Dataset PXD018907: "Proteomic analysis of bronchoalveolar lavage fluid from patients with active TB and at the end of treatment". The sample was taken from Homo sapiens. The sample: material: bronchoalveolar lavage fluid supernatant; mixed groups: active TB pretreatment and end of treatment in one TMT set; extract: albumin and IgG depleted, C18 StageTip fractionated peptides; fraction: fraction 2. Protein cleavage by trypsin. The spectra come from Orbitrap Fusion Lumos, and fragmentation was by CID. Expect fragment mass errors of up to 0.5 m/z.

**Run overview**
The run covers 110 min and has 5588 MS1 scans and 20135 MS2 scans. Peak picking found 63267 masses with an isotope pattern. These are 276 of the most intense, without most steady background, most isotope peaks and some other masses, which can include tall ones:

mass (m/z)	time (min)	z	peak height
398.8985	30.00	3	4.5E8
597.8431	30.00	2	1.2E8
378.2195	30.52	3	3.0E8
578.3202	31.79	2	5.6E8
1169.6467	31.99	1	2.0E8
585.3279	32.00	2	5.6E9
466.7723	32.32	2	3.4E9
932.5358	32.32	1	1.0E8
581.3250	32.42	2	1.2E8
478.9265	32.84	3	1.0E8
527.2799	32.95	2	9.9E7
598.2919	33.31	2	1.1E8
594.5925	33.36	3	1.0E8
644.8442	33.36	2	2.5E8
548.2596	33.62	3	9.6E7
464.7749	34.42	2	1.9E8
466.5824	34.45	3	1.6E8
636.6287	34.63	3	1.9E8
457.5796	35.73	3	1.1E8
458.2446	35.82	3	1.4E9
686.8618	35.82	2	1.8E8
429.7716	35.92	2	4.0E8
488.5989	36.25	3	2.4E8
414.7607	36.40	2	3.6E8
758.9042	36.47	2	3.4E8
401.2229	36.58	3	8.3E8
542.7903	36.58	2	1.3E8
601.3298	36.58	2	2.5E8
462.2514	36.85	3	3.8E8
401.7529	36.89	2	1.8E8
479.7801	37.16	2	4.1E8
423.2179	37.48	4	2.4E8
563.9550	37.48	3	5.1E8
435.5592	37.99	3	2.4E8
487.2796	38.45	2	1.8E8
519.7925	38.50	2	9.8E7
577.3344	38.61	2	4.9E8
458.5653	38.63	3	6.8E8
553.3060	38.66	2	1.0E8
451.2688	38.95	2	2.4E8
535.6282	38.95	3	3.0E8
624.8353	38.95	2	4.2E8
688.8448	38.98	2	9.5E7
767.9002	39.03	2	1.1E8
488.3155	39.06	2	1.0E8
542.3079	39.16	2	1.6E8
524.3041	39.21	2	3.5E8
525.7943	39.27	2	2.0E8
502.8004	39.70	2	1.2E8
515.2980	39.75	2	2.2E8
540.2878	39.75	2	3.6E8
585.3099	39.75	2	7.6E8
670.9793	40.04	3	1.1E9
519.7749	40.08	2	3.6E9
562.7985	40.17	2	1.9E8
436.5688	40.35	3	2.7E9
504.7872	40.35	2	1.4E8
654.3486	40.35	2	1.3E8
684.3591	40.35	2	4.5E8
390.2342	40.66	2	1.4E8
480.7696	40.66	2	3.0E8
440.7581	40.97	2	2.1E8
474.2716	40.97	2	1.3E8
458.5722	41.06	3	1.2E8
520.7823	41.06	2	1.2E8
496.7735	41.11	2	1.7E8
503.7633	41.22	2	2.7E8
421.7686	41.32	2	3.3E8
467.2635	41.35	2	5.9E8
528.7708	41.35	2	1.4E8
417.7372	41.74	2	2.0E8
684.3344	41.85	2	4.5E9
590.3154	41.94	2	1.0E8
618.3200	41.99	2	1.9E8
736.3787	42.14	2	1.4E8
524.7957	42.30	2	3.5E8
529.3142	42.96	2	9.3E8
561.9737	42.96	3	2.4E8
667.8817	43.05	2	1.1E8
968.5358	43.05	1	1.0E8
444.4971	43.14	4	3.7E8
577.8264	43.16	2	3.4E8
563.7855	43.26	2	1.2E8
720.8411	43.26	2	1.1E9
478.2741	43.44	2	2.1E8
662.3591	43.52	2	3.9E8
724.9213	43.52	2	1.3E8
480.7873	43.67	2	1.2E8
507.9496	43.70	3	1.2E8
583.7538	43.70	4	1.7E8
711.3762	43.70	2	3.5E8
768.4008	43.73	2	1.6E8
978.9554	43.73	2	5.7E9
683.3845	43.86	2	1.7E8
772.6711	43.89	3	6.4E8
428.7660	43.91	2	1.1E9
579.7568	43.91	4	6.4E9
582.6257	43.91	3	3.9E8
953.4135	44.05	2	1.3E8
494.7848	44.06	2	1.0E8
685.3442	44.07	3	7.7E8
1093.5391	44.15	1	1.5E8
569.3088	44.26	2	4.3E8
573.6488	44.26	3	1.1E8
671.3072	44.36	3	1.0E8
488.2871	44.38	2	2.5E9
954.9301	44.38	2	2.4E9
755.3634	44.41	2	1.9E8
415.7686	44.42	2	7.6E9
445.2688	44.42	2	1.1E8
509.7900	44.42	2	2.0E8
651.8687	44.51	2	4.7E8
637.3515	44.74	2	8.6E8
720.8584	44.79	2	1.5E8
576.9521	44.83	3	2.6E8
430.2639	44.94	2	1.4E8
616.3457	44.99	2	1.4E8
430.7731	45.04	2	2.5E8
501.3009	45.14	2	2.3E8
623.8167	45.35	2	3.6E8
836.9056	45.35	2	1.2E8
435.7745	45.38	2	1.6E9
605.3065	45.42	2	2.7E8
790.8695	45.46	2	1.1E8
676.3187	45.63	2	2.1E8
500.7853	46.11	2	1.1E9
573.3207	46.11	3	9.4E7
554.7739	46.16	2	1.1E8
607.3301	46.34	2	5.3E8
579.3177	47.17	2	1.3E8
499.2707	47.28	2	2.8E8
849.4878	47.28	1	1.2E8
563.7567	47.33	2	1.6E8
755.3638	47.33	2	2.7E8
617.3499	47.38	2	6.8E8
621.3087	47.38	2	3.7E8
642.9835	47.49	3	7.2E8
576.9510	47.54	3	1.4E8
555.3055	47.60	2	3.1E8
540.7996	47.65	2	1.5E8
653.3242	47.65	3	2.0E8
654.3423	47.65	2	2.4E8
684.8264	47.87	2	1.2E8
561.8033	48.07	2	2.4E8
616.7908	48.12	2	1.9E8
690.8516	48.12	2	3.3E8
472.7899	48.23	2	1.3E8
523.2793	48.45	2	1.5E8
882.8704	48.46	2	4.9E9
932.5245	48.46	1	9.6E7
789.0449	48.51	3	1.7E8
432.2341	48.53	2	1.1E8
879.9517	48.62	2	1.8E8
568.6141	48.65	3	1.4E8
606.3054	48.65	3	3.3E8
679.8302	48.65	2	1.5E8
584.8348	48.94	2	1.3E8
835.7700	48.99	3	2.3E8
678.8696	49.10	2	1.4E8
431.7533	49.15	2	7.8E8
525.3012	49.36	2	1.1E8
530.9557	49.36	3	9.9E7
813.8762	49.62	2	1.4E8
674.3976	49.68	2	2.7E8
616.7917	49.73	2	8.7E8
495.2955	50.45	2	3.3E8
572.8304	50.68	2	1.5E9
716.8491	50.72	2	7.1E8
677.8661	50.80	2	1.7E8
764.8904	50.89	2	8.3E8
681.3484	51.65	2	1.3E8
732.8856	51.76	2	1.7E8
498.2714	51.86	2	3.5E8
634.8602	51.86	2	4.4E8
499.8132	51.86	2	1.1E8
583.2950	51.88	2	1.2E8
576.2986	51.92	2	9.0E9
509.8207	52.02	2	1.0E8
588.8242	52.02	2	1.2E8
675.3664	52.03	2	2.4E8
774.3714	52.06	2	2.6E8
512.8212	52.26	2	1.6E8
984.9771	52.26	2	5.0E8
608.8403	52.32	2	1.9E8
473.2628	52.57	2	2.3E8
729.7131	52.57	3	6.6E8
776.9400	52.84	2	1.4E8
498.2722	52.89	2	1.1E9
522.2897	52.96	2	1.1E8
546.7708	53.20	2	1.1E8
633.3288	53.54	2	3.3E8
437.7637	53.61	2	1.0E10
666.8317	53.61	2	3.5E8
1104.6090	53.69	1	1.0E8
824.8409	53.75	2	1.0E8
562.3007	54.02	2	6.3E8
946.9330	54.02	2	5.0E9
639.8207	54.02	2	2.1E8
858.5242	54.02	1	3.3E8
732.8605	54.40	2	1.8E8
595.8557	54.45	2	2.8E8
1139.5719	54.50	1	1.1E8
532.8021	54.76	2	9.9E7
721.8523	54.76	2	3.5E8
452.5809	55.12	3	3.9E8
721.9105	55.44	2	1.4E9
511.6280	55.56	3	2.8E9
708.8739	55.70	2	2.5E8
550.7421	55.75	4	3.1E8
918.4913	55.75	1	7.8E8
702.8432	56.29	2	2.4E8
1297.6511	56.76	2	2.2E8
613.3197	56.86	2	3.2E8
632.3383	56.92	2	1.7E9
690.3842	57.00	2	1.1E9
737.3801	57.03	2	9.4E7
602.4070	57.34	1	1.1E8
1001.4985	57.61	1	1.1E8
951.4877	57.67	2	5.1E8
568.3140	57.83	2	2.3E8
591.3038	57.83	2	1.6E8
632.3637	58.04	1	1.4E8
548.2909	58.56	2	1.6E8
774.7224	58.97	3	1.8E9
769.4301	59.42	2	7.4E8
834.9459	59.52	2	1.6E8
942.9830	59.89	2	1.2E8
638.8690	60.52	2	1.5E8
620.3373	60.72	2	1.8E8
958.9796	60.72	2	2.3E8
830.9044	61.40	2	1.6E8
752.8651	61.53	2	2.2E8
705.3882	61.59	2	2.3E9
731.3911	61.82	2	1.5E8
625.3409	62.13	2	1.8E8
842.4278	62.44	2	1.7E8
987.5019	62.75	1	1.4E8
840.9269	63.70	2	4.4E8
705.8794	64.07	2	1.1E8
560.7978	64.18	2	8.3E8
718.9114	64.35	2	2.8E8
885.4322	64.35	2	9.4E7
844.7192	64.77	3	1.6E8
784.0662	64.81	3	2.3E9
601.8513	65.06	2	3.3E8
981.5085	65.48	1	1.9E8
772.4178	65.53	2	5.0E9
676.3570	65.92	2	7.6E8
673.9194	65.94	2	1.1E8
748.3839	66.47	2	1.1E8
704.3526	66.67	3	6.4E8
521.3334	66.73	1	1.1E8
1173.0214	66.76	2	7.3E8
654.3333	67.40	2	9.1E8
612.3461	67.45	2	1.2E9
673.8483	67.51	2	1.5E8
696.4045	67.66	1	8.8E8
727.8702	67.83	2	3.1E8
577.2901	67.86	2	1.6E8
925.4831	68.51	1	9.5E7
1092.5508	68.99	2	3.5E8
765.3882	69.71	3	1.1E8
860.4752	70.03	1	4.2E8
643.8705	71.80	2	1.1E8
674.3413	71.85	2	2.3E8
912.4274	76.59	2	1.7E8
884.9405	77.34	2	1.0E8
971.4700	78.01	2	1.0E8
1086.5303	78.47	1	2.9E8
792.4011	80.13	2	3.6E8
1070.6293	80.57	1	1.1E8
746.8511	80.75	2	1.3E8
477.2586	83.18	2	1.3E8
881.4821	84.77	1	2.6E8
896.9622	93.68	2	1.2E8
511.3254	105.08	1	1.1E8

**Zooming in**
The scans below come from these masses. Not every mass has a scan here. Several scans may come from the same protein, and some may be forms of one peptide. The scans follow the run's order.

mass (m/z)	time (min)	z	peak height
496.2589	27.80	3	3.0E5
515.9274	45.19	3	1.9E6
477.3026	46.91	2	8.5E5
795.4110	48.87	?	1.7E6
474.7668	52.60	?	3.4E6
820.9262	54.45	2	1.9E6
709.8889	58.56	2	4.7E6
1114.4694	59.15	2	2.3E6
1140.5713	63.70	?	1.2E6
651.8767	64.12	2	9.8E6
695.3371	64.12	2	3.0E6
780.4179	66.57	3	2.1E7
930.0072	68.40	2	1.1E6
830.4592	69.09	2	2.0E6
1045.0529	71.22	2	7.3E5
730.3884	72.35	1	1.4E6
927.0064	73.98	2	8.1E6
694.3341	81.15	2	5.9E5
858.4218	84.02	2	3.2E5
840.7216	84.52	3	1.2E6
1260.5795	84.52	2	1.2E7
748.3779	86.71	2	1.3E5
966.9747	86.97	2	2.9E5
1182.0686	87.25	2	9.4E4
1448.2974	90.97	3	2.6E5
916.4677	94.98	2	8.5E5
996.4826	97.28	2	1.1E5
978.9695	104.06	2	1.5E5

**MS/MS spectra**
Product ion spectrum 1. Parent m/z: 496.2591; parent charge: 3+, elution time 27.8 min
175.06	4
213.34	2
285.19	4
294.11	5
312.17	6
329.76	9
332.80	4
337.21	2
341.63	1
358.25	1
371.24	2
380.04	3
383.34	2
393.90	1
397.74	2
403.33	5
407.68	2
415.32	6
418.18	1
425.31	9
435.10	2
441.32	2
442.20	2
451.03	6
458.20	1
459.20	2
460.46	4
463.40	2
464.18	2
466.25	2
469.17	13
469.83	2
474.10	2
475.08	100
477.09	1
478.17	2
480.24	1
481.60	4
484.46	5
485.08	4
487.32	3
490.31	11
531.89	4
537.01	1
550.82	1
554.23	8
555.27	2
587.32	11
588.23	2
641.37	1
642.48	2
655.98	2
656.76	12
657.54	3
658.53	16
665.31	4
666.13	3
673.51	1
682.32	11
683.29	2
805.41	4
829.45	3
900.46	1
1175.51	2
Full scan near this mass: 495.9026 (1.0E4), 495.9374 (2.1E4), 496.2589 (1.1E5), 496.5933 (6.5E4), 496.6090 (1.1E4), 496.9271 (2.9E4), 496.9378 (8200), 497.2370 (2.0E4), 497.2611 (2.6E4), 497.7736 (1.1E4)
Marked peaks:
* 175.06 = y(1)
* 312.17 = y(2)
* 425.31 = y(3)
* 554.23 = y(4)
* 682.32 = y(5)
* 829.45 = y(6)
* 415.32 = y(6)(2+)
* 900.46 = y(7)
* 459.20 = b(2)
* 587.32 = b(3)
* 658.53 = b(4)
* 329.76 = b(4)(2+)
* 805.41 = b(5)
* 403.33 = b(5)(2+)
* 531.89 = b(7)(2+)
* 656.76 = b(9)(2+)
* 665.31 = y(5)-NH3
* 332.80 = y(5)-H2O(2+)
* 490.31 = precursor-H2O(3+)
* 555.27 = y(4) isotope
* 683.29 = y(5) isotope
Suggested sequence: (tmt)-QTQAM(ox)QELHR
Posterior probability: 99%
From: GTPase IMAP family member 4 (GIMAP4, Q9NUV9)

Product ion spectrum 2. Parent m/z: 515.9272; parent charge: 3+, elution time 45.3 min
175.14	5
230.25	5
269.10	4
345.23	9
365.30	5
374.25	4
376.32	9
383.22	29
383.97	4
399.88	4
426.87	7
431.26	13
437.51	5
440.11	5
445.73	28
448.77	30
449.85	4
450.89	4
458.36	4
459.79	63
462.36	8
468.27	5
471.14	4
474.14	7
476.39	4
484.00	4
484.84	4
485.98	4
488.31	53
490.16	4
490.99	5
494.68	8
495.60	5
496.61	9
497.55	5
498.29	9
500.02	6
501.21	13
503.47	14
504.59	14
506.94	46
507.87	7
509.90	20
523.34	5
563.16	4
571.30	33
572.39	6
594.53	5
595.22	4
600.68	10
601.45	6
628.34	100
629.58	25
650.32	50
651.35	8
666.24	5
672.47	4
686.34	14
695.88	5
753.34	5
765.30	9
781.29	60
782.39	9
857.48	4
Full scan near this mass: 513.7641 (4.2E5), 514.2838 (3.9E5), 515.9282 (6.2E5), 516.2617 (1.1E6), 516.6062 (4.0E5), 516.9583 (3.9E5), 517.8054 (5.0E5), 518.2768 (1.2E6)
Marked peaks:
* 175.14 = y(1)
* 345.23 = y(3)
* 571.30 = y(5)
* 628.34 = y(6)
* 765.30 = y(7)
* 383.22 = y(7)(2+)
* 448.77 = y(8)(2+)
* 650.32 = b(3)
* 781.29 = b(4)
* 459.79 = b(5)(2+)
* 488.31 = b(6)(2+)
* 686.34 = b(10)(2+)
* 509.90 = precursor-H2O(3+)
* 572.39 = y(5) isotope
* 651.35 = b(3) isotope
* 782.39 = b(4) isotope
Suggested sequence: (tmt)-QYEMHGPEGLR
Posterior probability: 99%
From: Alpha-2-macroglobulin (A2M, P01023)

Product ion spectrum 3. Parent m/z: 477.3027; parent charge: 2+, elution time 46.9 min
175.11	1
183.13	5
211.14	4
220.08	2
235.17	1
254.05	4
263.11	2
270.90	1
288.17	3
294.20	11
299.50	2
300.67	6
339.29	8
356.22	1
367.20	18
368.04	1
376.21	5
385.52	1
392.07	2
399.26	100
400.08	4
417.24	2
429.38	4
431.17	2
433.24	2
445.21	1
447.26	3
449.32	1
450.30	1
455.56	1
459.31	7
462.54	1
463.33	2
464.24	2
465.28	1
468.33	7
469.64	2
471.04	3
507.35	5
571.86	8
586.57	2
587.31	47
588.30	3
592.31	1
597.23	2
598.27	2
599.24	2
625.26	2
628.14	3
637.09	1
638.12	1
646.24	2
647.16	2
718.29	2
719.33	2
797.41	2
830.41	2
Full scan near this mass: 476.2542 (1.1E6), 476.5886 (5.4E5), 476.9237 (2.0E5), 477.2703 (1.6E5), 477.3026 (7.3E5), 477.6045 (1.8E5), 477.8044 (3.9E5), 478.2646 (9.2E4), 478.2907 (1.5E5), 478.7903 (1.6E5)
Marked peaks:
* 376.21 = y(1)
* 587.31 = y(3)
* 399.26 = y(5)(2+)
* 254.05 = b(3)
* 367.20 = b(4)
* 339.29 = a(4)
* 468.33 = precursor-H2O(2+)
* 368.04 = b(4) isotope
* 588.30 = y(3) isotope
Suggested sequence: GVPIPNK(tmt)
Posterior probability: 95%
From: Alpha-2-macroglobulin (A2M, P01023) (or a close relative)

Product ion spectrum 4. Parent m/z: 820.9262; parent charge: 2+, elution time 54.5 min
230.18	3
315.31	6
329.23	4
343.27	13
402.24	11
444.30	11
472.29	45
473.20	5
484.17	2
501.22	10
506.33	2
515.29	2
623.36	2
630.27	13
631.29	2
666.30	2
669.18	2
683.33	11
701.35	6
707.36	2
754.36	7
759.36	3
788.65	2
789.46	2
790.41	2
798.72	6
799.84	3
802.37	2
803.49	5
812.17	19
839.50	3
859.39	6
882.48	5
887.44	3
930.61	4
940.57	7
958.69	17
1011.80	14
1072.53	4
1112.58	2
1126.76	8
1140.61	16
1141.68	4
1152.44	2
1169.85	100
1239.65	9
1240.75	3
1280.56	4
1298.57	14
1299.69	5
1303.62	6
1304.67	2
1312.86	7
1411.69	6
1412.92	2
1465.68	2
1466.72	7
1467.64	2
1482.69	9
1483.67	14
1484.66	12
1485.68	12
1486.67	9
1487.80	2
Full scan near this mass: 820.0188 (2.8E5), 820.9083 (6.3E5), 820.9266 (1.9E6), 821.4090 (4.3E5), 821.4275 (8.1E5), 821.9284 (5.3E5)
Marked peaks:
* 329.23 = y(3)
* 839.50 = y(9)
* 1126.76 = y(12)
* 1239.65 = y(13)
* 402.24 = b(2)
* 515.29 = b(3)
* 701.35 = b(5)
* 802.37 = b(6)
* 859.39 = b(7)
* 958.69 = b(8)
* 1112.58 = b(10)
* 1312.86 = b(12)
* 1466.72 = b(14)
* 666.30 = y(7)-NH3
* 930.61 = a(8)
* 683.33 = y(7) or b(5)-H2O
* 812.17 = precursor-H2O(2+)
* 1240.75 = y(13) isotope
* 1467.64 = b(14) isotope
Suggested sequence: (tmt)-GDIGETGVPGAEGPR
Posterior probability: 99%
From: Adiponectin (ADIPOQ, Q15848)

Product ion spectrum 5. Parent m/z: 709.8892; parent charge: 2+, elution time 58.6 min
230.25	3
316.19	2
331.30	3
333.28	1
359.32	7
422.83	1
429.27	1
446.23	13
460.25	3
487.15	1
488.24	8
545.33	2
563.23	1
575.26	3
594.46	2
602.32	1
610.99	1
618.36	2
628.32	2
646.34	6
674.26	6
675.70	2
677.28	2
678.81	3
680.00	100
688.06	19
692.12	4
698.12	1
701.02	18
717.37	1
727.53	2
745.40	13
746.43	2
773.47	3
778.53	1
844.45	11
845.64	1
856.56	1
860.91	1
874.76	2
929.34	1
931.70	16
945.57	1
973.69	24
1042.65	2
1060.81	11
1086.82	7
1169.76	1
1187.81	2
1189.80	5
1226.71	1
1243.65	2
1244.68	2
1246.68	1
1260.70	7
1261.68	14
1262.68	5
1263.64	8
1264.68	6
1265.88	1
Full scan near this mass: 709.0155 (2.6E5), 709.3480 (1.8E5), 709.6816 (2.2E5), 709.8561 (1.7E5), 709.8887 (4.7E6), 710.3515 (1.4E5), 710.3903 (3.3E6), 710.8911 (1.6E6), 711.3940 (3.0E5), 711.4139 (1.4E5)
Marked peaks:
* 446.23 = y(4)
* 575.26 = y(5)
* 674.26 = y(6)
* 773.47 = y(7)
* 874.76 = y(8)
* 931.70 = y(9)
* 1060.81 = y(10)
* 359.32 = b(1)
* 488.24 = b(2)
* 545.33 = b(3)
* 646.34 = b(4)
* 745.40 = b(5)
* 844.45 = b(6)
* 973.69 = b(7)
* 1086.82 = b(8)
* 1187.81 = b(9)
* 1244.68 = b(10)
* 727.53 = b(5)-H2O
* 331.30 = a(1)
* 460.25 = a(2)
* 701.02 = precursor-H2O(2+)
* 746.43 = b(5) isotope
* 845.64 = b(6) isotope
Suggested sequence: (tmt)-EEGTVVELTGR
Posterior probability: 99%
From: Alpha-2-macroglobulin (A2M, P01023)

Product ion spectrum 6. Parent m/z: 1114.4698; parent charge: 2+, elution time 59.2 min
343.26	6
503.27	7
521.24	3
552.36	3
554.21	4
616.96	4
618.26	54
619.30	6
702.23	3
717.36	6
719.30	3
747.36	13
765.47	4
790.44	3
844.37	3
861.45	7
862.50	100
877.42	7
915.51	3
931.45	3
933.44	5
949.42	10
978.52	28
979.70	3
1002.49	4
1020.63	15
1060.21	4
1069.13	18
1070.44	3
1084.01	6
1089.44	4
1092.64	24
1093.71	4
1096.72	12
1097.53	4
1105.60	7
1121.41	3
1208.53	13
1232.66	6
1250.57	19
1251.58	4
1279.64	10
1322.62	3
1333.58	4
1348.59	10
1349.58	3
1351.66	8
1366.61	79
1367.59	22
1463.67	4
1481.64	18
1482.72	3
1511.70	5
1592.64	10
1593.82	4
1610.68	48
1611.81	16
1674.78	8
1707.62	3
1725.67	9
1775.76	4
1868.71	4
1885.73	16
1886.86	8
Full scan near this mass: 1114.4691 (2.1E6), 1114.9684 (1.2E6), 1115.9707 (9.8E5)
Marked peaks:
* 717.36 = y(5)
* 877.42 = y(6)
* 978.52 = y(7)
* 1208.53 = y(9)
* 1279.64 = y(10)
* 1366.61 = y(11)
* 1481.64 = y(12)
* 1610.68 = y(13)
* 1725.67 = y(14)
* 1885.73 = y(15)
* 343.26 = b(1)
* 503.27 = b(2)
* 618.26 = b(3)
* 747.36 = b(4)
* 862.50 = b(5)
* 949.42 = b(6)
* 1020.63 = b(7)
* 1121.41 = b(8)
* 1250.57 = b(9)
* 1351.66 = b(10)
* 1511.70 = b(11)
* 1674.78 = b(12)
* 1775.76 = b(13)
* 1089.44 = y(8)-H2O
* 1348.59 = y(11)-H2O
* 1463.67 = y(12)-H2O
* 1592.64 = y(13)-H2O
* 1707.62 = y(14)-H2O
* 1868.71 = y(15)-NH3
* 844.37 = b(5)-H2O
* 931.45 = b(6)-H2O
* 1002.49 = b(7)-H2O
* 1232.66 = b(9)-H2O
* 1333.58 = b(10)-H2O
* 1105.60 = precursor-H2O(2+)
* 619.30 = b(3) isotope
* 979.70 = y(7) isotope
* 1251.58 = b(9) isotope
* 1367.59 = y(11) isotope
* 1482.72 = y(12) isotope
* 1593.82 = y(13)-H2O isotope
* 1611.81 = y(13) isotope
* 1886.86 = y(15) isotope
Suggested sequence: (tmt)-IC(cam)DEDSATETC(cam)YTYDR
Posterior probability: 99%
From: Immunoglobulin J chain (JCHAIN, P01591)

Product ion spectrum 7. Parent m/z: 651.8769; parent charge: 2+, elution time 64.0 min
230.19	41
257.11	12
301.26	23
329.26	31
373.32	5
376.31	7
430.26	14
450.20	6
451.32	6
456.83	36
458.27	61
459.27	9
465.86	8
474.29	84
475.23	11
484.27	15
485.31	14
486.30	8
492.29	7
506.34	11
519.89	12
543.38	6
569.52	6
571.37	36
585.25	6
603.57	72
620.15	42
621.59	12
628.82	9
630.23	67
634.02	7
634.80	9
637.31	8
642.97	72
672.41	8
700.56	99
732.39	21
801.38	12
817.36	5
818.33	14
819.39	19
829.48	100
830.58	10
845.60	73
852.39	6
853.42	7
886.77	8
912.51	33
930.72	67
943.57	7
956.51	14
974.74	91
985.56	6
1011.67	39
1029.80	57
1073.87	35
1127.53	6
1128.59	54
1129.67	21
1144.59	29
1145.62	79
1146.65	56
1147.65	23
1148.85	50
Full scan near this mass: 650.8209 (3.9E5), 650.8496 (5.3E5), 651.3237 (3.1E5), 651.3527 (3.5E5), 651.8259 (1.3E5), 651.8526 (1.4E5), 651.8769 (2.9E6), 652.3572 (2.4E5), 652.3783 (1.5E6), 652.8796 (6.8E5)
Marked peaks:
* 373.32 = y(3)
* 474.29 = y(4)
* 603.57 = y(5)
* 732.39 = y(6)
* 845.60 = y(7)
* 974.74 = y(8)
* 329.26 = b(1)
* 458.27 = b(2)
* 571.37 = b(3)
* 700.56 = b(4)
* 829.48 = b(5)
* 930.72 = b(6)
* 1029.80 = b(7)
* 1128.59 = b(8)
* 257.11 = y(2)-NH3
* 585.25 = y(5)-H2O
* 956.51 = y(8)-H2O
* 912.51 = b(6)-H2O
* 1011.67 = b(7)-H2O
* 301.26 = a(1)
* 430.26 = a(2)
* 543.38 = a(3)
* 672.41 = a(4)
* 642.97 = precursor-H2O(2+)
* 459.27 = b(2) isotope
* 475.23 = y(4) isotope
* 830.58 = b(5) isotope
* 1129.67 = b(8) isotope
Suggested sequence: (tmt)-VELEETVVR
Posterior probability: 99%
From: Voltage-gated chloride channel TMC4 (TMC4, Q7Z404)

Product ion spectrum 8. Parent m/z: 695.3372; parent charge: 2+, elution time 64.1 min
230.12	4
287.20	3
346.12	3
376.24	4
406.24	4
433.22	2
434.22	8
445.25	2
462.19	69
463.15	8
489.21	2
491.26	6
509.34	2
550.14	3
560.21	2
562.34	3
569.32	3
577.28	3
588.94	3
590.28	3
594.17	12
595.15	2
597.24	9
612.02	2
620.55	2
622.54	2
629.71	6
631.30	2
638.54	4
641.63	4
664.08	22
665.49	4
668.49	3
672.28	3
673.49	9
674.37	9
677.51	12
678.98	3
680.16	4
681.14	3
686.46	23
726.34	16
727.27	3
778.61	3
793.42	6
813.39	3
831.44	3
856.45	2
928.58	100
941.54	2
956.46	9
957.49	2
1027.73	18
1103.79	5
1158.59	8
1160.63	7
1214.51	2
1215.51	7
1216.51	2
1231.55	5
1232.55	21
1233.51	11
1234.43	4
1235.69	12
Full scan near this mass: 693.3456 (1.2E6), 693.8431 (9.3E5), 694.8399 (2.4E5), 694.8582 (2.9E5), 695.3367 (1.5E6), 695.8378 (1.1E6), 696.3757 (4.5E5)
Marked peaks:
* 462.19 = y(4)
* 577.28 = y(5)
* 664.08 = y(6)
* 793.42 = y(7)
* 956.46 = y(8)
* 287.20 = b(1)
* 434.22 = b(2)
* 597.24 = b(3)
* 726.34 = b(4)
* 813.39 = b(5)
* 928.58 = b(6)
* 1027.73 = b(7)
* 1158.59 = b(8)
* 1215.51 = b(9)
* 346.12 = y(3)-NH3
* 445.25 = y(4)-NH3
* 560.21 = y(5)-NH3
* 406.24 = a(2)
* 569.32 = a(3)
* 686.46 = precursor-H2O(2+)
* 463.15 = y(4) isotope
* 727.27 = b(4) isotope
* 957.49 = y(8) isotope
* 1216.51 = b(9) isotope
Suggested sequence: (tmt)-GFYESDVMGR
Posterior probability: 99%
From: Alpha-2-macroglobulin (A2M, P01023)

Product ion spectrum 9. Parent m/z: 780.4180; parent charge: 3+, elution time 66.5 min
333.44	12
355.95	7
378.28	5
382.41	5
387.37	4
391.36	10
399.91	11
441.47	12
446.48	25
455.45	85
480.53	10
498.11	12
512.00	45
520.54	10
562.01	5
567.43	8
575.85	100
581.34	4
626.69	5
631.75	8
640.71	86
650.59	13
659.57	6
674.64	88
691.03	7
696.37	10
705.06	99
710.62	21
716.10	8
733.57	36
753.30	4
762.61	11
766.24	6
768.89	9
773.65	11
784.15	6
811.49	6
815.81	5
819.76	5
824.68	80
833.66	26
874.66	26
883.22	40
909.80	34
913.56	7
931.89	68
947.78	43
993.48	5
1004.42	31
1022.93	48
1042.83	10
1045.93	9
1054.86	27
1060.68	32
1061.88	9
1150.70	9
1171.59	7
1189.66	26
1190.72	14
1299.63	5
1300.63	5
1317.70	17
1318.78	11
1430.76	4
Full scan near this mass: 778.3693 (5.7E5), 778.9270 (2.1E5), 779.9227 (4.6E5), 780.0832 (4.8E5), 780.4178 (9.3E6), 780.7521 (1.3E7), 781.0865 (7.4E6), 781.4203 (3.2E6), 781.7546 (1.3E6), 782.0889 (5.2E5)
Compared with scan 5, the neutral mass is about 920.47 Da heavier. The peaks in common include scan 5's y(4), y(6), y(7), y(8), y(9) and y(10).
Marked peaks:
* 333.44 = y(3)
* 446.48 = y(4)
* 674.64 = y(6)
* 773.65 = y(7)
* 387.37 = y(7)(2+)
* 874.66 = y(8)
* 931.89 = y(9)
* 1060.68 = y(10)
* 1189.66 = y(11)
* 1317.70 = y(12)
* 659.57 = y(12)(2+)
* 1430.76 = y(13)
* 716.10 = y(13)(2+)
* 815.81 = y(15)(2+)
* 480.53 = b(2)
* 710.62 = b(4)
* 355.95 = b(4)(2+)
* 391.36 = b(5)(2+)
* 909.80 = b(6)
* 455.45 = b(6)(2+)
* 1022.93 = b(7)
* 512.00 = b(7)(2+)
* 1150.70 = b(8)
* 640.71 = b(9)(2+)
* 705.06 = b(10)(2+)
* 733.57 = b(11)(2+)
* 784.15 = b(12)(2+)
* 833.66 = b(13)(2+)
* 883.22 = b(14)(2+)
* 947.78 = b(15)(2+)
* 1004.42 = b(16)(2+)
* 1054.86 = b(17)(2+)
* 650.59 = y(12)-H2O(2+)
* 631.75 = b(9)-H2O(2+)
* 824.68 = b(13)-H2O(2+)
* 1045.93 = b(17)-H2O(2+)
* 1190.72 = y(11) isotope
* 1318.78 = y(12) isotope
Suggested sequence: (tmt)-LHTEAQIQEEGTVVELTGR
Posterior probability: 99%
From: Alpha-2-macroglobulin (A2M, P01023)

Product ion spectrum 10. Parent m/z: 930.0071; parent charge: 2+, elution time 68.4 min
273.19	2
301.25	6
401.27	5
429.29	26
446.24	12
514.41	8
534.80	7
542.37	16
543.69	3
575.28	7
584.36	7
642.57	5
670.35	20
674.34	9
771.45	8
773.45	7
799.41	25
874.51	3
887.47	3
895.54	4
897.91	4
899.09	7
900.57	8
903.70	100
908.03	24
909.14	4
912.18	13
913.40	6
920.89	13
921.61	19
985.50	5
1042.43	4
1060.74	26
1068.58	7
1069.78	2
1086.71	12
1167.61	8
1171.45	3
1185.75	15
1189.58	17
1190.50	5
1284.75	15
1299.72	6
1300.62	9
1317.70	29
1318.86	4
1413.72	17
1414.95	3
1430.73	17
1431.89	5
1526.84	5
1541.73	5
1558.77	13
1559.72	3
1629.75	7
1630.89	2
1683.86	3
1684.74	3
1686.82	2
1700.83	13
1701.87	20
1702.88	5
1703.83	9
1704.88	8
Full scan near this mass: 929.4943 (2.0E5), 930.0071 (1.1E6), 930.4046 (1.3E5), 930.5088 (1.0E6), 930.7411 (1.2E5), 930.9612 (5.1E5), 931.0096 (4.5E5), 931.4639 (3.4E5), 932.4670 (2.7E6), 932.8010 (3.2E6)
Compared with scan 5, this peptide measures about 440.24 Da heavier. The peaks in common include that scan's y(4), y(5), y(6), y(7), y(8) and y(10). Moved by the same mass: that scan's b(1) to 799.41 (b(5) here), b(3) to 985.50 (b(7) here), b(4) to 1086.71 (b(8) here), b(5) to 1185.75 (b(9) here), b(6) to 1284.75 (b(10) here).
Marked peaks:
* 446.24 = y(4)
* 575.28 = y(5)
* 674.34 = y(6)
* 773.45 = y(7)
* 874.51 = y(8)
* 1060.74 = y(10)
* 1189.58 = y(11)
* 1317.70 = y(12)
* 1430.73 = y(13)
* 1558.77 = y(14)
* 301.25 = b(1)
* 429.29 = b(2)
* 542.37 = b(3)
* 670.35 = b(4)
* 799.41 = b(5)
* 985.50 = b(7)
* 1086.71 = b(8)
* 1185.75 = b(9)
* 1284.75 = b(10)
* 1413.72 = b(11)
* 1526.84 = b(12)
* 1299.72 = y(12)-H2O
* 1300.62 = y(12)-NH3
* 1541.73 = y(14)-NH3
* 1068.58 = b(8)-H2O
* 1167.61 = b(9)-H2O
* 273.19 = a(1)
* 401.27 = a(2)
* 514.41 = a(3)
* 771.45 = a(5)
* 900.57 = a(6)
* 920.89 = precursor-H2O(2+)
* 1190.50 = y(11) isotope
* 1318.86 = y(12) isotope
* 1431.89 = y(13) isotope
* 1559.72 = y(14) isotope
Suggested sequence: (tmt)-AQIQEEGTVVELTGR
Posterior probability: 99%
From: Alpha-2-macroglobulin (A2M, P01023)

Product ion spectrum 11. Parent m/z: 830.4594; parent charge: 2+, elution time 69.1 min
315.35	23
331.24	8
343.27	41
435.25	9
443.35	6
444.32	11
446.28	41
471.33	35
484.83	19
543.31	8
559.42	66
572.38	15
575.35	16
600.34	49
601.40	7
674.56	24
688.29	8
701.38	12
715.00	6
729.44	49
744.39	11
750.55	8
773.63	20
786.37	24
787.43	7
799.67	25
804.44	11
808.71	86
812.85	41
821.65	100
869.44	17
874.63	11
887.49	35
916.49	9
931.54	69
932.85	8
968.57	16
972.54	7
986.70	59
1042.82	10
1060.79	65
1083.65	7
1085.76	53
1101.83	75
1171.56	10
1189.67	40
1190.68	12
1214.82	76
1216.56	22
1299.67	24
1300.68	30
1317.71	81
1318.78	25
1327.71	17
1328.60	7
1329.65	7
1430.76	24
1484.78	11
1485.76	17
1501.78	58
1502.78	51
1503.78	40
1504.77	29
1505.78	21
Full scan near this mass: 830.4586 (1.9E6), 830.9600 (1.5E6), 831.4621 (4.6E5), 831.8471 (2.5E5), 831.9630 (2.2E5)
Against scan 10, the neutral mass is about 199.10 Da lighter. The peaks in common include scan 10's y(4), y(5), y(6), y(7), y(8), y(10), y(11) and y(12). Moved by the same mass: scan 10's b(3) to 343.27 (b(1) here), b(4) to 471.33 (b(2) here), b(5) to 600.34 (b(3) here), b(7) to 786.37 (b(5) here), b(8) to 887.49 (b(6) here).
Marked peaks:
* 446.28 = y(4)
* 575.35 = y(5)
* 674.56 = y(6)
* 773.63 = y(7)
* 874.63 = y(8)
* 931.54 = y(9)
* 1060.79 = y(10)
* 1189.67 = y(11)
* 1317.71 = y(12)
* 343.27 = b(1)
* 471.33 = b(2)
* 600.34 = b(3)
* 729.44 = b(4)
* 786.37 = b(5)
* 887.49 = b(6)
* 986.70 = b(7)
* 1085.76 = b(8)
* 1214.82 = b(9)
* 1327.71 = b(10)
* 1485.76 = b(12)
* 1171.56 = y(11)-H2O
* 1299.67 = y(12)-H2O
* 869.44 = b(6)-H2O
* 968.57 = b(7)-H2O
* 315.35 = a(1)
* 443.35 = a(2)
* 572.38 = a(3)
* 701.38 = a(4)
* 821.65 = precursor-H2O(2+)
* 601.40 = b(3) isotope
* 787.43 = b(5) isotope
* 1190.68 = y(11) isotope
* 1318.78 = y(12) isotope
* 1328.60 = b(10) isotope
Suggested sequence: (tmt)-IQEEGTVVELTGR
Posterior probability: 99%
From: Alpha-2-macroglobulin (A2M, P01023)

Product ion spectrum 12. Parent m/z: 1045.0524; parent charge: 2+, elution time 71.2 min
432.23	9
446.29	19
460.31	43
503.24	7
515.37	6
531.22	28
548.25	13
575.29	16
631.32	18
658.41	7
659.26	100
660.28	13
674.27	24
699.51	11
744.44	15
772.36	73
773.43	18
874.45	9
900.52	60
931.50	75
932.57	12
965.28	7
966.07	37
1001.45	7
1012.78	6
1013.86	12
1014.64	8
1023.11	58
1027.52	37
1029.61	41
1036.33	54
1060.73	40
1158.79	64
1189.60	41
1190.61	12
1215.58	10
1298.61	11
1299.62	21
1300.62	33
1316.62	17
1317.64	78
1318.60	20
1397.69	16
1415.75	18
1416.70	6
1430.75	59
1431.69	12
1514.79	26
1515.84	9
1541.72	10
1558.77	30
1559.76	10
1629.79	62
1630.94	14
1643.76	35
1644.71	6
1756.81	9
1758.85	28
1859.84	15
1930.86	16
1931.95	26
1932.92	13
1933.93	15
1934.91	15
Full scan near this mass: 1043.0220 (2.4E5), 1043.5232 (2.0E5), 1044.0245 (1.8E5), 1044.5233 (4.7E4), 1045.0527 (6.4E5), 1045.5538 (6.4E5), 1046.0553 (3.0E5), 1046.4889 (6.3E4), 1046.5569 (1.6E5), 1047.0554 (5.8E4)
Against scan 10, the neutral mass is about 230.09 Da heavier. Recurring here: scan 10's y(6), y(7), y(8), y(10), y(11), y(12), y(13) and y(14). Moved by the same mass: scan 10's b(1) to 531.22 (b(3) here), b(2) to 659.26 (b(4) here), b(3) to 772.36 (b(5) here), b(4) to 900.52 (b(6) here), b(5) to 1029.61 (b(7) here).
Marked peaks:
* 446.29 = y(4)
* 575.29 = y(5)
* 674.27 = y(6)
* 773.43 = y(7)
* 874.45 = y(8)
* 931.50 = y(9)
* 1060.73 = y(10)
* 1189.60 = y(11)
* 1317.64 = y(12)
* 1430.75 = y(13)
* 1558.77 = y(14)
* 1629.79 = y(15)
* 1758.85 = y(16)
* 460.31 = b(2)
* 531.22 = b(3)
* 659.26 = b(4)
* 772.36 = b(5)
* 900.52 = b(6)
* 1029.61 = b(7)
* 1215.58 = b(9)
* 1316.62 = b(10)
* 1415.75 = b(11)
* 1514.79 = b(12)
* 1643.76 = b(13)
* 1756.81 = b(14)
* 1300.62 = y(12)-NH3
* 1541.72 = y(14)-NH3
* 1298.61 = b(10)-H2O
* 1397.69 = b(11)-H2O
* 432.23 = a(2)
* 503.24 = a(3)
* 631.32 = a(4)
* 744.44 = a(5)
* 1001.45 = a(7)
* 1299.62 = b(10)-NH3 or y(12)-H2O
* 1036.33 = precursor-H2O(2+)
* 660.28 = b(4) isotope
* 932.57 = y(9) isotope
* 1190.61 = y(11) isotope
* 1318.60 = y(12) isotope
* 1416.70 = b(11) isotope
* 1431.69 = y(13) isotope
* 1515.84 = b(12) isotope
* 1559.76 = y(14) isotope
* 1630.94 = y(15) isotope
* 1644.71 = b(13) isotope
Suggested sequence: (tmt)-TEAQIQEEGTVVELTGR
Posterior probability: 99%
From: Alpha-2-macroglobulin (A2M, P01023)

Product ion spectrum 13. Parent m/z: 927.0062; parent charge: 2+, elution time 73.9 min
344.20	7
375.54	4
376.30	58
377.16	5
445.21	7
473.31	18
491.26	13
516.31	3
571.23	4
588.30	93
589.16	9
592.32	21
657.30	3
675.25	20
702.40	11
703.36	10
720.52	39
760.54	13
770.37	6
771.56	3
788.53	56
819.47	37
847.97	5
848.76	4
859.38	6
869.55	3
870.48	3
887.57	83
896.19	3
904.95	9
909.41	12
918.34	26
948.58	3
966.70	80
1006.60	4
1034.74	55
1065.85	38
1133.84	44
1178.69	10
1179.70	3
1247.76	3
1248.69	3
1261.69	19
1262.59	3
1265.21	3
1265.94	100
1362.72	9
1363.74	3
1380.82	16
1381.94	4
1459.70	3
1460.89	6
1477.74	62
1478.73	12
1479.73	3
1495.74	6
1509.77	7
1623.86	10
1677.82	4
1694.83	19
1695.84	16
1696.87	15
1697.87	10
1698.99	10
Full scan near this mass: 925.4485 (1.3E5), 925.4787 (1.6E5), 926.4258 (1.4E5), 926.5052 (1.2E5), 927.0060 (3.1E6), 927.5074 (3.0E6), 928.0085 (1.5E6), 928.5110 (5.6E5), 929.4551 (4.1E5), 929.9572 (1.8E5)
Marked peaks:
* 376.30 = y(1)
* 491.26 = y(2)
* 592.32 = y(3)
* 720.52 = y(4)
* 819.47 = y(5)
* 966.70 = y(6)
* 1065.85 = y(7)
* 1178.69 = y(8)
* 1265.94 = y(9)
* 1380.82 = y(10)
* 1509.77 = y(11)
* 344.20 = b(1)
* 473.31 = b(2)
* 588.30 = b(3)
* 675.25 = b(4)
* 788.53 = b(5)
* 887.57 = b(6)
* 1034.74 = b(7)
* 1133.84 = b(8)
* 1261.69 = b(9)
* 1362.72 = b(10)
* 1477.74 = b(11)
* 702.40 = y(4)-H2O
* 948.58 = y(6)-H2O
* 1247.76 = y(9)-H2O
* 571.23 = b(3)-NH3
* 657.30 = b(4)-H2O
* 770.37 = b(5)-H2O
* 869.55 = b(6)-H2O
* 1459.70 = b(11)-H2O
* 1460.89 = b(11)-NH3
* 445.21 = a(2)
* 760.54 = a(5)
* 1006.60 = a(7)
* 918.34 = precursor-H2O(2+)
* 377.16 = y(1) isotope
* 589.16 = b(3) isotope
* 1179.70 = y(8) isotope
* 1262.59 = b(9) isotope
* 1381.94 = y(10) isotope
* 1478.73 = b(11) isotope
Suggested sequence: (tmt)-NEDSLVFVQTDK(tmt)
Posterior probability: 99%
From: Alpha-2-macroglobulin (A2M, P01023)

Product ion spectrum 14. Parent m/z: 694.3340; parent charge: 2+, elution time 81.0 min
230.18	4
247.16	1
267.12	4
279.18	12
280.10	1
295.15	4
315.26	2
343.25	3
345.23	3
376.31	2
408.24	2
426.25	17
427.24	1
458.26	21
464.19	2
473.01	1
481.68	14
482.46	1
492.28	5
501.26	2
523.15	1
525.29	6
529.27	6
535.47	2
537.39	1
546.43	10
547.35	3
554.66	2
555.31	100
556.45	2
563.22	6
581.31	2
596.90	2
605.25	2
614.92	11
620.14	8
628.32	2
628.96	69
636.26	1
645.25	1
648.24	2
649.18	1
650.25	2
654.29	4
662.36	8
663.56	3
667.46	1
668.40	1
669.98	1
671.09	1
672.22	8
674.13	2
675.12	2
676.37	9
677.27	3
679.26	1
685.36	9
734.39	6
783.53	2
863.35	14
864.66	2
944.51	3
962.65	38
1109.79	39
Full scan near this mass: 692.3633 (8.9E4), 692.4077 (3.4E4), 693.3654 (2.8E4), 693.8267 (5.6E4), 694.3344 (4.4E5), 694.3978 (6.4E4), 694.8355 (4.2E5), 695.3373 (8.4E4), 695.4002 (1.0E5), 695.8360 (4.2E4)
Marked peaks:
* 279.18 = y(2)
* 426.25 = y(3)
* 525.29 = y(4)
* 654.29 = y(5)
* 605.25 = b(4)
* 734.39 = b(5)
* 863.35 = b(6)
* 962.65 = b(7)
* 944.51 = b(7)-H2O
* 685.36 = precursor-H2O(2+)
* 427.24 = y(3) isotope
Suggested sequence: (tmt)-SSSNEEVM(ox)FL
Posterior probability: 99%
From: Alpha-2-macroglobulin (A2M, P01023)

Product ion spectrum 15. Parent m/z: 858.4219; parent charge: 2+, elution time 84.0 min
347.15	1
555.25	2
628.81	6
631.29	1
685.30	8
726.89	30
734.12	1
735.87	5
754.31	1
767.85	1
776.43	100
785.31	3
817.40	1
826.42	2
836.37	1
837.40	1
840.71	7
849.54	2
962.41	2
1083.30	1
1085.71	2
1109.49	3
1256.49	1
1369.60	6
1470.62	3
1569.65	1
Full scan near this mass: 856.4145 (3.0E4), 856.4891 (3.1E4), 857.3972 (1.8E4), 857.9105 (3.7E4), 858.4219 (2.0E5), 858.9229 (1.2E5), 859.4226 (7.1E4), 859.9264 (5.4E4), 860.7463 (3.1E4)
Marked peaks:
* 347.15 = y(3)
* 754.31 = y(6)
* 962.41 = b(7)
* 1109.49 = b(8)
* 1256.49 = b(9)
* 1369.60 = b(10)
* 685.30 = b(10)(2+)
* 1470.62 = b(11)
* 1569.65 = b(12)
* 836.37 = y(7)-NH3
* 849.54 = precursor-H2O(2+)
Suggested sequence: (tmt)-SSSNEEVM(ox)FLTVQ
Posterior probability: 90%
From: Alpha-2-macroglobulin (A2M, P01023)

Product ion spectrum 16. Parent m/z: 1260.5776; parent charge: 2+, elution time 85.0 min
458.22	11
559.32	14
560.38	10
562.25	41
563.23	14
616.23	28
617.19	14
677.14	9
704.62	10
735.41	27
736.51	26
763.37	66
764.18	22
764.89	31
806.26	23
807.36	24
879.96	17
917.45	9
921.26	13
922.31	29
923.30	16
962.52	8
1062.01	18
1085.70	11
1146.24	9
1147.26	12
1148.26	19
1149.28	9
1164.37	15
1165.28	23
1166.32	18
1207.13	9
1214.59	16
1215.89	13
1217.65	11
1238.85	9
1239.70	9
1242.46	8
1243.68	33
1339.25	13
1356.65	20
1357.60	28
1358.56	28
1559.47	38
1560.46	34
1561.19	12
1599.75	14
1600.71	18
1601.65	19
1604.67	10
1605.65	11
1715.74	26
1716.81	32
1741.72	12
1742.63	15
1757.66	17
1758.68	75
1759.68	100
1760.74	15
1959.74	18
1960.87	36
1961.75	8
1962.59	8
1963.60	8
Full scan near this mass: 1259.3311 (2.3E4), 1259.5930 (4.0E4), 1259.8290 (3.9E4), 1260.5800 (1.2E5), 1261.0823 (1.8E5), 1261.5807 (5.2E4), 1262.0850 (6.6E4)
Marked peaks:
* 562.25 = y(4)
* 677.14 = y(5)
* 806.26 = y(6)
* 921.26 = y(7)
* 1164.37 = y(9)
* 1757.66 = y(15)
* 1961.75 = y(17)
* 458.22 = b(2)
* 559.32 = b(3)
* 616.23 = b(4)
* 763.37 = b(5)
* 917.45 = b(7)
* 1356.65 = b(11)
* 1599.75 = b(13)
* 735.41 = a(5)
* 563.23 = y(4) isotope
* 617.19 = b(4) isotope
* 764.18 = b(5) isotope
* 1962.59 = y(17) isotope
Suggested sequence: (tmt)-DLTGFPGPLNDQDN(deam)EDC(cam)INR
Posterior probability: 90%
Close rivals: (tmt)-DLTGFPGPLNDQDNEDC(cam)IN(deam)R (5%)
Positional isomers that this scan does not fully resolve.
From: Alpha-2-macroglobulin (A2M, P01023)

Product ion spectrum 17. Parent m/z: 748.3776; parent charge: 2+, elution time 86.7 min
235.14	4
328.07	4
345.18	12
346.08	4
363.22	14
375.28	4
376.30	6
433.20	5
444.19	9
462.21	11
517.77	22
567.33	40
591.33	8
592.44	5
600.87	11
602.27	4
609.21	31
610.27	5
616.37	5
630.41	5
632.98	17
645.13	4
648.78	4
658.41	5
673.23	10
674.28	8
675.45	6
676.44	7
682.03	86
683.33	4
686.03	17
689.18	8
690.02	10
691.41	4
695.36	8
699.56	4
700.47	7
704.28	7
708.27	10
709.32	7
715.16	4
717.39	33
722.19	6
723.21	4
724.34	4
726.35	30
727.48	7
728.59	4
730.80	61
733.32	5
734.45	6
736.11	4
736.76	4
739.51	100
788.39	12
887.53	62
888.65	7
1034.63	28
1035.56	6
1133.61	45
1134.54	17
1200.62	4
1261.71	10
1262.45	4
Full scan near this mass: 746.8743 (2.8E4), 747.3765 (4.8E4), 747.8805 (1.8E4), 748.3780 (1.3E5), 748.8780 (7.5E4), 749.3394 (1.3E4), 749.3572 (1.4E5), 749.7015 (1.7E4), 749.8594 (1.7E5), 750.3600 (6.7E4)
Compared with scan 13, the neutral mass is about 357.26 Da lighter. Shared peaks include that scan's b(5), b(6), b(7), b(8) and b(9). Shifted by that mass: scan 13's y(3) to 235.14 (y(2) here), y(4) to 363.22 (y(3) here), y(5) to 462.21 (y(4) here), y(6) to 609.21 (y(5) here), y(7) to 708.27 (y(6) here).
Marked peaks:
* 235.14 = y(2)
* 363.22 = y(3)
* 462.21 = y(4)
* 609.21 = y(5)
* 708.27 = y(6)
* 788.39 = b(5)
* 887.53 = b(6)
* 1034.63 = b(7)
* 1133.61 = b(8)
* 1261.71 = b(9)
* 345.18 = y(3)-H2O
* 444.19 = y(4)-H2O
* 591.33 = y(5)-H2O
* 691.41 = y(6)-NH3
* 658.41 = b(4)-NH3
* 739.51 = precursor-H2O(2+)
* 610.27 = y(5) isotope
* 888.65 = b(6) isotope
* 1035.56 = b(7) isotope
* 1134.54 = b(8) isotope
Suggested sequence: (tmt)-NEDSLVFVQTD
Posterior probability: 99%
From: Alpha-2-macroglobulin (A2M, P01023)

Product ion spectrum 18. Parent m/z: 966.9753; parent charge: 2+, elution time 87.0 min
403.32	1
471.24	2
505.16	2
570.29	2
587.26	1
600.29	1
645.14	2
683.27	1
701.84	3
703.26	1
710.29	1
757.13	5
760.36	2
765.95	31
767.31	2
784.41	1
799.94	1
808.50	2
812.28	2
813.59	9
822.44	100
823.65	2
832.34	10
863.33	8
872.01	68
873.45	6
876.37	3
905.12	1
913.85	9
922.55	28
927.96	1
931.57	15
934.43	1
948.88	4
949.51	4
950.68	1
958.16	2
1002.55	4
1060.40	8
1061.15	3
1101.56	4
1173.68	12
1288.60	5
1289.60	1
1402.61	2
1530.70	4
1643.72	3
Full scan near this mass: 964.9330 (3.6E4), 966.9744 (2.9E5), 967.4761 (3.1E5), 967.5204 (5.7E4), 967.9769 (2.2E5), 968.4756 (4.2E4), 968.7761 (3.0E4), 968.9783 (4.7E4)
Marked peaks:
* 403.32 = y(4)
* 760.36 = y(7)
* 873.45 = y(8)
* 1002.55 = y(9)
* 1101.56 = y(10)
* 505.16 = b(2)
* 703.26 = b(4)
* 832.34 = b(5)
* 931.57 = b(6)
* 1060.40 = b(7)
* 1173.68 = b(8)
* 1288.60 = b(9)
* 1402.61 = b(10)
* 1530.70 = b(11)
* 1643.72 = b(12)
* 1289.60 = b(9) isotope
Suggested sequence: (tmt)-C(cam)DPTEVELDNQIVTA
Posterior probability: 99%
From: Immunoglobulin J chain (JCHAIN, P01591)

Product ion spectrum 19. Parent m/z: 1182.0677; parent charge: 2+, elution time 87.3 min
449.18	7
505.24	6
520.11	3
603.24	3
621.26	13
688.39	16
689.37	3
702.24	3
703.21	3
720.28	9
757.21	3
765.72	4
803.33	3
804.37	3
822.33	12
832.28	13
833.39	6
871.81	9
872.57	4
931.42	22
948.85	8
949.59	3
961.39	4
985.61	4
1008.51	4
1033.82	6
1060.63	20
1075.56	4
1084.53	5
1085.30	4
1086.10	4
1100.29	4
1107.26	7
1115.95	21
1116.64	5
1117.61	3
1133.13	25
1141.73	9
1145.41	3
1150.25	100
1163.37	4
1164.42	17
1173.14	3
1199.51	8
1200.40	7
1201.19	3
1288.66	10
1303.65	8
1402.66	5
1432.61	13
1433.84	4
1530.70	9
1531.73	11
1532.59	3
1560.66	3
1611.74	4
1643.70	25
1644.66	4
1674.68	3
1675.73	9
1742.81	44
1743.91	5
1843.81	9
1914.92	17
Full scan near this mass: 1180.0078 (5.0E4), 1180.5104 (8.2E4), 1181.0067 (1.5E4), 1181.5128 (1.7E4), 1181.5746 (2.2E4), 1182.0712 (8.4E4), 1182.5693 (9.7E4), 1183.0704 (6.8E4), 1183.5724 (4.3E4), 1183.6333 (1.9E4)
Relative to scan 18, this peptide measures about 430.18 Da heavier. Recurring here: scan 18's b(2), b(5), b(6), b(7), b(9), b(10), b(11) and b(12). Shifted by that mass: scan 18's y(4) to 833.39 (y(8) here), y(8) to 1303.65 (y(12) here), y(9) to 1432.61 (y(13) here), y(10) to 1531.73 (y(14) here).
Marked peaks:
* 449.18 = y(4)
* 520.11 = y(5)
* 621.26 = y(6)
* 720.28 = y(7)
* 833.39 = y(8)
* 961.39 = y(9)
* 1075.56 = y(10)
* 1303.65 = y(12)
* 1432.61 = y(13)
* 1531.73 = y(14)
* 505.24 = b(2)
* 832.28 = b(5)
* 931.42 = b(6)
* 1060.63 = b(7)
* 1288.66 = b(9)
* 1402.66 = b(10)
* 1530.70 = b(11)
* 1643.70 = b(12)
* 1742.81 = b(13)
* 1843.81 = b(14)
* 1914.92 = b(15)
* 603.24 = y(6)-H2O
* 702.24 = y(7)-H2O
* 1173.14 = precursor-H2O(2+)
* 1532.59 = y(14) isotope
* 1644.66 = b(12) isotope
Suggested sequence: (tmt)-C(cam)DPTEVELDNQIVTATQSN
Posterior probability: 99%
From: Immunoglobulin J chain (JCHAIN, P01591)

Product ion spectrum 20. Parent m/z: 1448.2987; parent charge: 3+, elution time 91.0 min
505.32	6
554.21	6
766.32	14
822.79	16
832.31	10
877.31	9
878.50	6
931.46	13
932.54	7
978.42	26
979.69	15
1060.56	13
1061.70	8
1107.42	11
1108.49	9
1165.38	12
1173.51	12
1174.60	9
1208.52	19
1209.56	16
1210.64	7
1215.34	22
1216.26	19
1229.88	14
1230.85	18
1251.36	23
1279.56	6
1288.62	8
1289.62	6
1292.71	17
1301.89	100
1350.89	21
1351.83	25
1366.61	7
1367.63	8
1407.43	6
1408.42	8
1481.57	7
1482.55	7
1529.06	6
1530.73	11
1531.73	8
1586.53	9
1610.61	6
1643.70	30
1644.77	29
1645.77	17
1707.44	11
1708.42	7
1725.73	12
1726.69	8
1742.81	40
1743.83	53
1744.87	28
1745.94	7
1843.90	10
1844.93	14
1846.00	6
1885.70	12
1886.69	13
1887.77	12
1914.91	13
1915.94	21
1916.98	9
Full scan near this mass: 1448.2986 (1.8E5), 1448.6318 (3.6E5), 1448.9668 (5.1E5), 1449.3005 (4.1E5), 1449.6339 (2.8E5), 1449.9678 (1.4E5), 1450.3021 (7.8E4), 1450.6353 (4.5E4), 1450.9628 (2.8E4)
Compared with scan 19, the neutral mass is about 1979.75 Da heavier. The peaks in common include that scan's b(6), b(7), b(9), b(11), b(12), b(13), b(14) and b(15).
Marked peaks:
* 877.31 = y(6)
* 978.42 = y(7)
* 1107.42 = y(8)
* 1208.52 = y(9)
* 1279.56 = y(10)
* 1366.61 = y(11)
* 1481.57 = y(12)
* 1610.61 = y(13)
* 1725.73 = y(14)
* 1885.70 = y(15)
* 1215.34 = y(20)(2+)
* 1350.89 = y(23)(2+)
* 1407.43 = y(24)(2+)
* 505.32 = b(2)
* 832.31 = b(5)
* 931.46 = b(6)
* 1060.56 = b(7)
* 1173.51 = b(8)
* 1288.62 = b(9)
* 1530.73 = b(11)
* 1643.70 = b(12)
* 1742.81 = b(13)
* 1843.90 = b(14)
* 1914.91 = b(15)
* 1229.88 = b(20)(2+)
* 1367.63 = b(22)(2+)
* 878.50 = y(6) isotope
* 932.54 = b(6) isotope
* 1061.70 = b(7) isotope
* 1108.49 = y(8) isotope
* 1174.60 = b(8) isotope
* 1209.56 = y(9) isotope
* 1289.62 = b(9) isotope
* 1482.55 = y(12) isotope
* 1531.73 = b(11) isotope
* 1644.77 = b(12) isotope
* 1726.69 = y(14) isotope
* 1743.83 = b(13) isotope
* 1844.93 = b(14) isotope
* 1886.69 = y(15) isotope
Suggested sequence: (tmt)-C(cam)DPTEVELDNQIVTATQSNIC(cam)DEDSATETC(cam)YTYDR
Posterior probability: 99%
From: Immunoglobulin J chain (JCHAIN, P01591)

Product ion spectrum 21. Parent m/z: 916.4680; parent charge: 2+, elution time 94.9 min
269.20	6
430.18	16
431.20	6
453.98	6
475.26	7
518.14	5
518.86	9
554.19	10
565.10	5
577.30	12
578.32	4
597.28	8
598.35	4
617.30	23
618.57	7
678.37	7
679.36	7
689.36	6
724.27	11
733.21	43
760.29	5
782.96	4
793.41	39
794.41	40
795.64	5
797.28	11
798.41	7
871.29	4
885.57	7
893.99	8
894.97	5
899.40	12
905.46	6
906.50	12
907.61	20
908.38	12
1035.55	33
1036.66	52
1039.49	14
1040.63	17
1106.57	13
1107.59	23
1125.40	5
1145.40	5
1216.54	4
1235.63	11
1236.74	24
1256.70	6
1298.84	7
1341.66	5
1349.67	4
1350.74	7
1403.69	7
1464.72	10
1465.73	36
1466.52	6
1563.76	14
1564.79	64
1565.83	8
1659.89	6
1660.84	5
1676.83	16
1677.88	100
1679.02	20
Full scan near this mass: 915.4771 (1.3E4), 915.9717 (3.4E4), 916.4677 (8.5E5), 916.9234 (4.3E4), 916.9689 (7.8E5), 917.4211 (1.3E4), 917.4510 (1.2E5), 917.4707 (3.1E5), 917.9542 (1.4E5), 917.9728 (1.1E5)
Marked peaks:
* 269.20 = y(2)
* 597.28 = y(5)
* 797.28 = y(7)
* 1039.49 = y(9)
* 430.18 = b(2)
* 577.30 = b(3)
* 678.37 = b(4)
* 793.41 = b(5)
* 906.50 = b(6)
* 1035.55 = b(7)
* 1106.57 = b(8)
* 1235.63 = b(9)
* 1349.67 = b(10)
* 1464.72 = b(11)
* 1563.76 = b(12)
* 1676.83 = b(13)
* 1659.89 = b(13)-NH3
* 907.61 = precursor-H2O(2+)
* 431.20 = b(2) isotope
* 578.32 = b(3) isotope
* 798.41 = y(7) isotope
* 1660.84 = b(13)-NH3 isotope
Suggested sequence: (tmt)-SLFTDLEAENDVLH
Posterior probability: 99%
From: Alpha-2-macroglobulin (A2M, P01023)

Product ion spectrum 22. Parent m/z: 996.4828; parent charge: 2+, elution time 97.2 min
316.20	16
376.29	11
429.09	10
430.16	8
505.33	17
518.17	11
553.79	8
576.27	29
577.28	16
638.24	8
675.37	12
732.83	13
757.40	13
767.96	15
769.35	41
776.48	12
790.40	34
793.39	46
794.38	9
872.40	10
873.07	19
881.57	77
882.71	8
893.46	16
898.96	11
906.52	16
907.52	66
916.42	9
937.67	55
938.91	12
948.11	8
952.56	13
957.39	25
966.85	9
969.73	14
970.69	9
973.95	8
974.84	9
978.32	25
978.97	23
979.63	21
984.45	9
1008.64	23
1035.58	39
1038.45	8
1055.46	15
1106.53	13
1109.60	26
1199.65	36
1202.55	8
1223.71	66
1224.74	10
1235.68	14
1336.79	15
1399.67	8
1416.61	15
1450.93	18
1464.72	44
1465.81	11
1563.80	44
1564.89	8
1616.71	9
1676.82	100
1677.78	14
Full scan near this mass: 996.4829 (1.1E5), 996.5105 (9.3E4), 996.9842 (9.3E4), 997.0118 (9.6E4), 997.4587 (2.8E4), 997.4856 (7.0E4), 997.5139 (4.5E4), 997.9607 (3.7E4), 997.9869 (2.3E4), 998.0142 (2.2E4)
Against scan 21, this peptide measures about 160.03 Da heavier. Recurring here: scan 21's b(5), b(6), b(7), b(8), b(9), b(11), b(12) and b(13). Shifted by that mass: scan 21's y(2) to 429.09 (y(3) here), y(5) to 757.40 (y(6) here), y(7) to 957.39 (y(8) here), y(9) to 1199.65 (y(10) here).
Marked peaks:
* 316.20 = y(2)
* 429.09 = y(3)
* 757.40 = y(6)
* 957.39 = y(8)
* 1199.65 = y(10)
* 793.39 = b(5)
* 906.52 = b(6)
* 1035.58 = b(7)
* 1106.53 = b(8)
* 1235.68 = b(9)
* 1464.72 = b(11)
* 1563.80 = b(12)
* 1676.82 = b(13)
* 907.52 = b(14)(2+)
* 794.38 = b(5) isotope
* 1465.81 = b(11) isotope
* 1564.89 = b(12) isotope
* 1677.78 = b(13) isotope
Suggested sequence: (tmt)-SLFTDLEAENDVLHC(cam)
Posterior probability: 99%
From: Alpha-2-macroglobulin (A2M, P01023)

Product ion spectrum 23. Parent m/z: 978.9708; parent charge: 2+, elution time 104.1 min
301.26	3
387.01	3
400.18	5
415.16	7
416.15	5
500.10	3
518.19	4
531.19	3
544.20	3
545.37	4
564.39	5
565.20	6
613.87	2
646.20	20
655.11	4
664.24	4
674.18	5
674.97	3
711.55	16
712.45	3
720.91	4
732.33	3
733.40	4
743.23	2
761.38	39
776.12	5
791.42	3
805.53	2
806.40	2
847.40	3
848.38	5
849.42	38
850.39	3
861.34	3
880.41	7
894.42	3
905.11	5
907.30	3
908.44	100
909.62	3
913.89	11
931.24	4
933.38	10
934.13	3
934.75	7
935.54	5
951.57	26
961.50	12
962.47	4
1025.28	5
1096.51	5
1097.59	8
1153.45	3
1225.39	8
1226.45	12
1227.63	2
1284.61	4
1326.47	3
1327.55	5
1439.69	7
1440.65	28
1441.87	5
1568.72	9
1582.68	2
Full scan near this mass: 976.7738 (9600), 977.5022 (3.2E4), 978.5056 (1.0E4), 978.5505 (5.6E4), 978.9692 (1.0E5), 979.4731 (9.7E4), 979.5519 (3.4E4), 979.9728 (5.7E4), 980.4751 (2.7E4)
Marked peaks:
* 518.19 = y(4)
* 732.33 = y(6)
* 861.34 = y(7)
* 545.37 = b(3)
* 674.18 = b(4)
* 805.53 = b(5)
* 933.38 = b(6)
* 1096.51 = b(7)
* 1225.39 = b(8)
* 1326.47 = b(9)
* 1439.69 = b(10)
* 500.10 = y(4)-H2O
* 646.20 = a(4)
Suggested sequence: (tmt)-SDLEMQYETLQEEL
Posterior probability: 85%
From: Keratin, type I cytoskeletal 9 (KRT9, P35527) (or a close relative), a common contaminant

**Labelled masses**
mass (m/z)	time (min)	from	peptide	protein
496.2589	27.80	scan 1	(tmt)-QTQAM(ox)QELHR	GIMAP4
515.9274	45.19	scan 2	(tmt)-QYEMHGPEGLR	A2M
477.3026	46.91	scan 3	GVPIPNK(tmt)	A2M (or a close relative)
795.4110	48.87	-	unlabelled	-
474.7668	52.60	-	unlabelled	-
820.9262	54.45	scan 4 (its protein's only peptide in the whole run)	(tmt)-GDIGETGVPGAEGPR	ADIPOQ (rests on one peptide)
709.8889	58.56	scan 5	(tmt)-EEGTVVELTGR	A2M
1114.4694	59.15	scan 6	(tmt)-IC(cam)DEDSATETC(cam)YTYDR	JCHAIN
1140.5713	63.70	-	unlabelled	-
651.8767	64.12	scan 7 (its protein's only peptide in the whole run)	(tmt)-VELEETVVR	TMC4 (rests on one peptide)
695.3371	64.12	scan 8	(tmt)-GFYESDVMGR	A2M
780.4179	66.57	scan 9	(tmt)-LHTEAQIQEEGTVVELTGR	A2M
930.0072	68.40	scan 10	(tmt)-AQIQEEGTVVELTGR	A2M
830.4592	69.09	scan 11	(tmt)-IQEEGTVVELTGR	A2M
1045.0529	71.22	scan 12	(tmt)-TEAQIQEEGTVVELTGR	A2M
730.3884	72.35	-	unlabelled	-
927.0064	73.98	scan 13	(tmt)-NEDSLVFVQTDK(tmt)	A2M
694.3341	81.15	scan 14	(tmt)-SSSNEEVM(ox)FL	A2M
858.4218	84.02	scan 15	(tmt)-SSSNEEVM(ox)FLTVQ	A2M
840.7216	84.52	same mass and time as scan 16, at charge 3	(tmt)-DLTGFPGPLNDQDN(deam)EDC(cam)INR (site uncertain)	A2M
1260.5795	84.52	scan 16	(tmt)-DLTGFPGPLNDQDN(deam)EDC(cam)INR (site uncertain)	A2M
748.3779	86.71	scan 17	(tmt)-NEDSLVFVQTD	A2M
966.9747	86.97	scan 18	(tmt)-C(cam)DPTEVELDNQIVTA	JCHAIN
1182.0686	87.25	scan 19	(tmt)-C(cam)DPTEVELDNQIVTATQSN	JCHAIN
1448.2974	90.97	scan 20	(tmt)-C(cam)DPTEVELDNQIVTATQSNIC(cam)DEDSATETC(cam)YTYDR	JCHAIN
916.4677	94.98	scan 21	(tmt)-SLFTDLEAENDVLH	A2M
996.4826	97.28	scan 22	(tmt)-SLFTDLEAENDVLHC(cam)	A2M
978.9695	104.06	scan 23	(tmt)-SDLEMQYETLQEEL	KRT9 (or a close relative), a contaminant

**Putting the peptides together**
- Scans 2, 3, 5, 8, 9, 10, 11, 12, 13, 14, 15, 16, 17, 21 and 22: 15 peptides of Alpha-2-macroglobulin (A2M, P01023). These scans cover residues 72-86, 94-106, 124-135, 320-338, 376-382, 626-645, 694-704 and 706-715 of its 1474 residues. 1 of the peptides could also come from a close relative.
- Scans 6, 18, 19 and 20: 4 peptides of Immunoglobulin J chain (JCHAIN, P01591). These scans cover residues 94-128 of its 159 residues.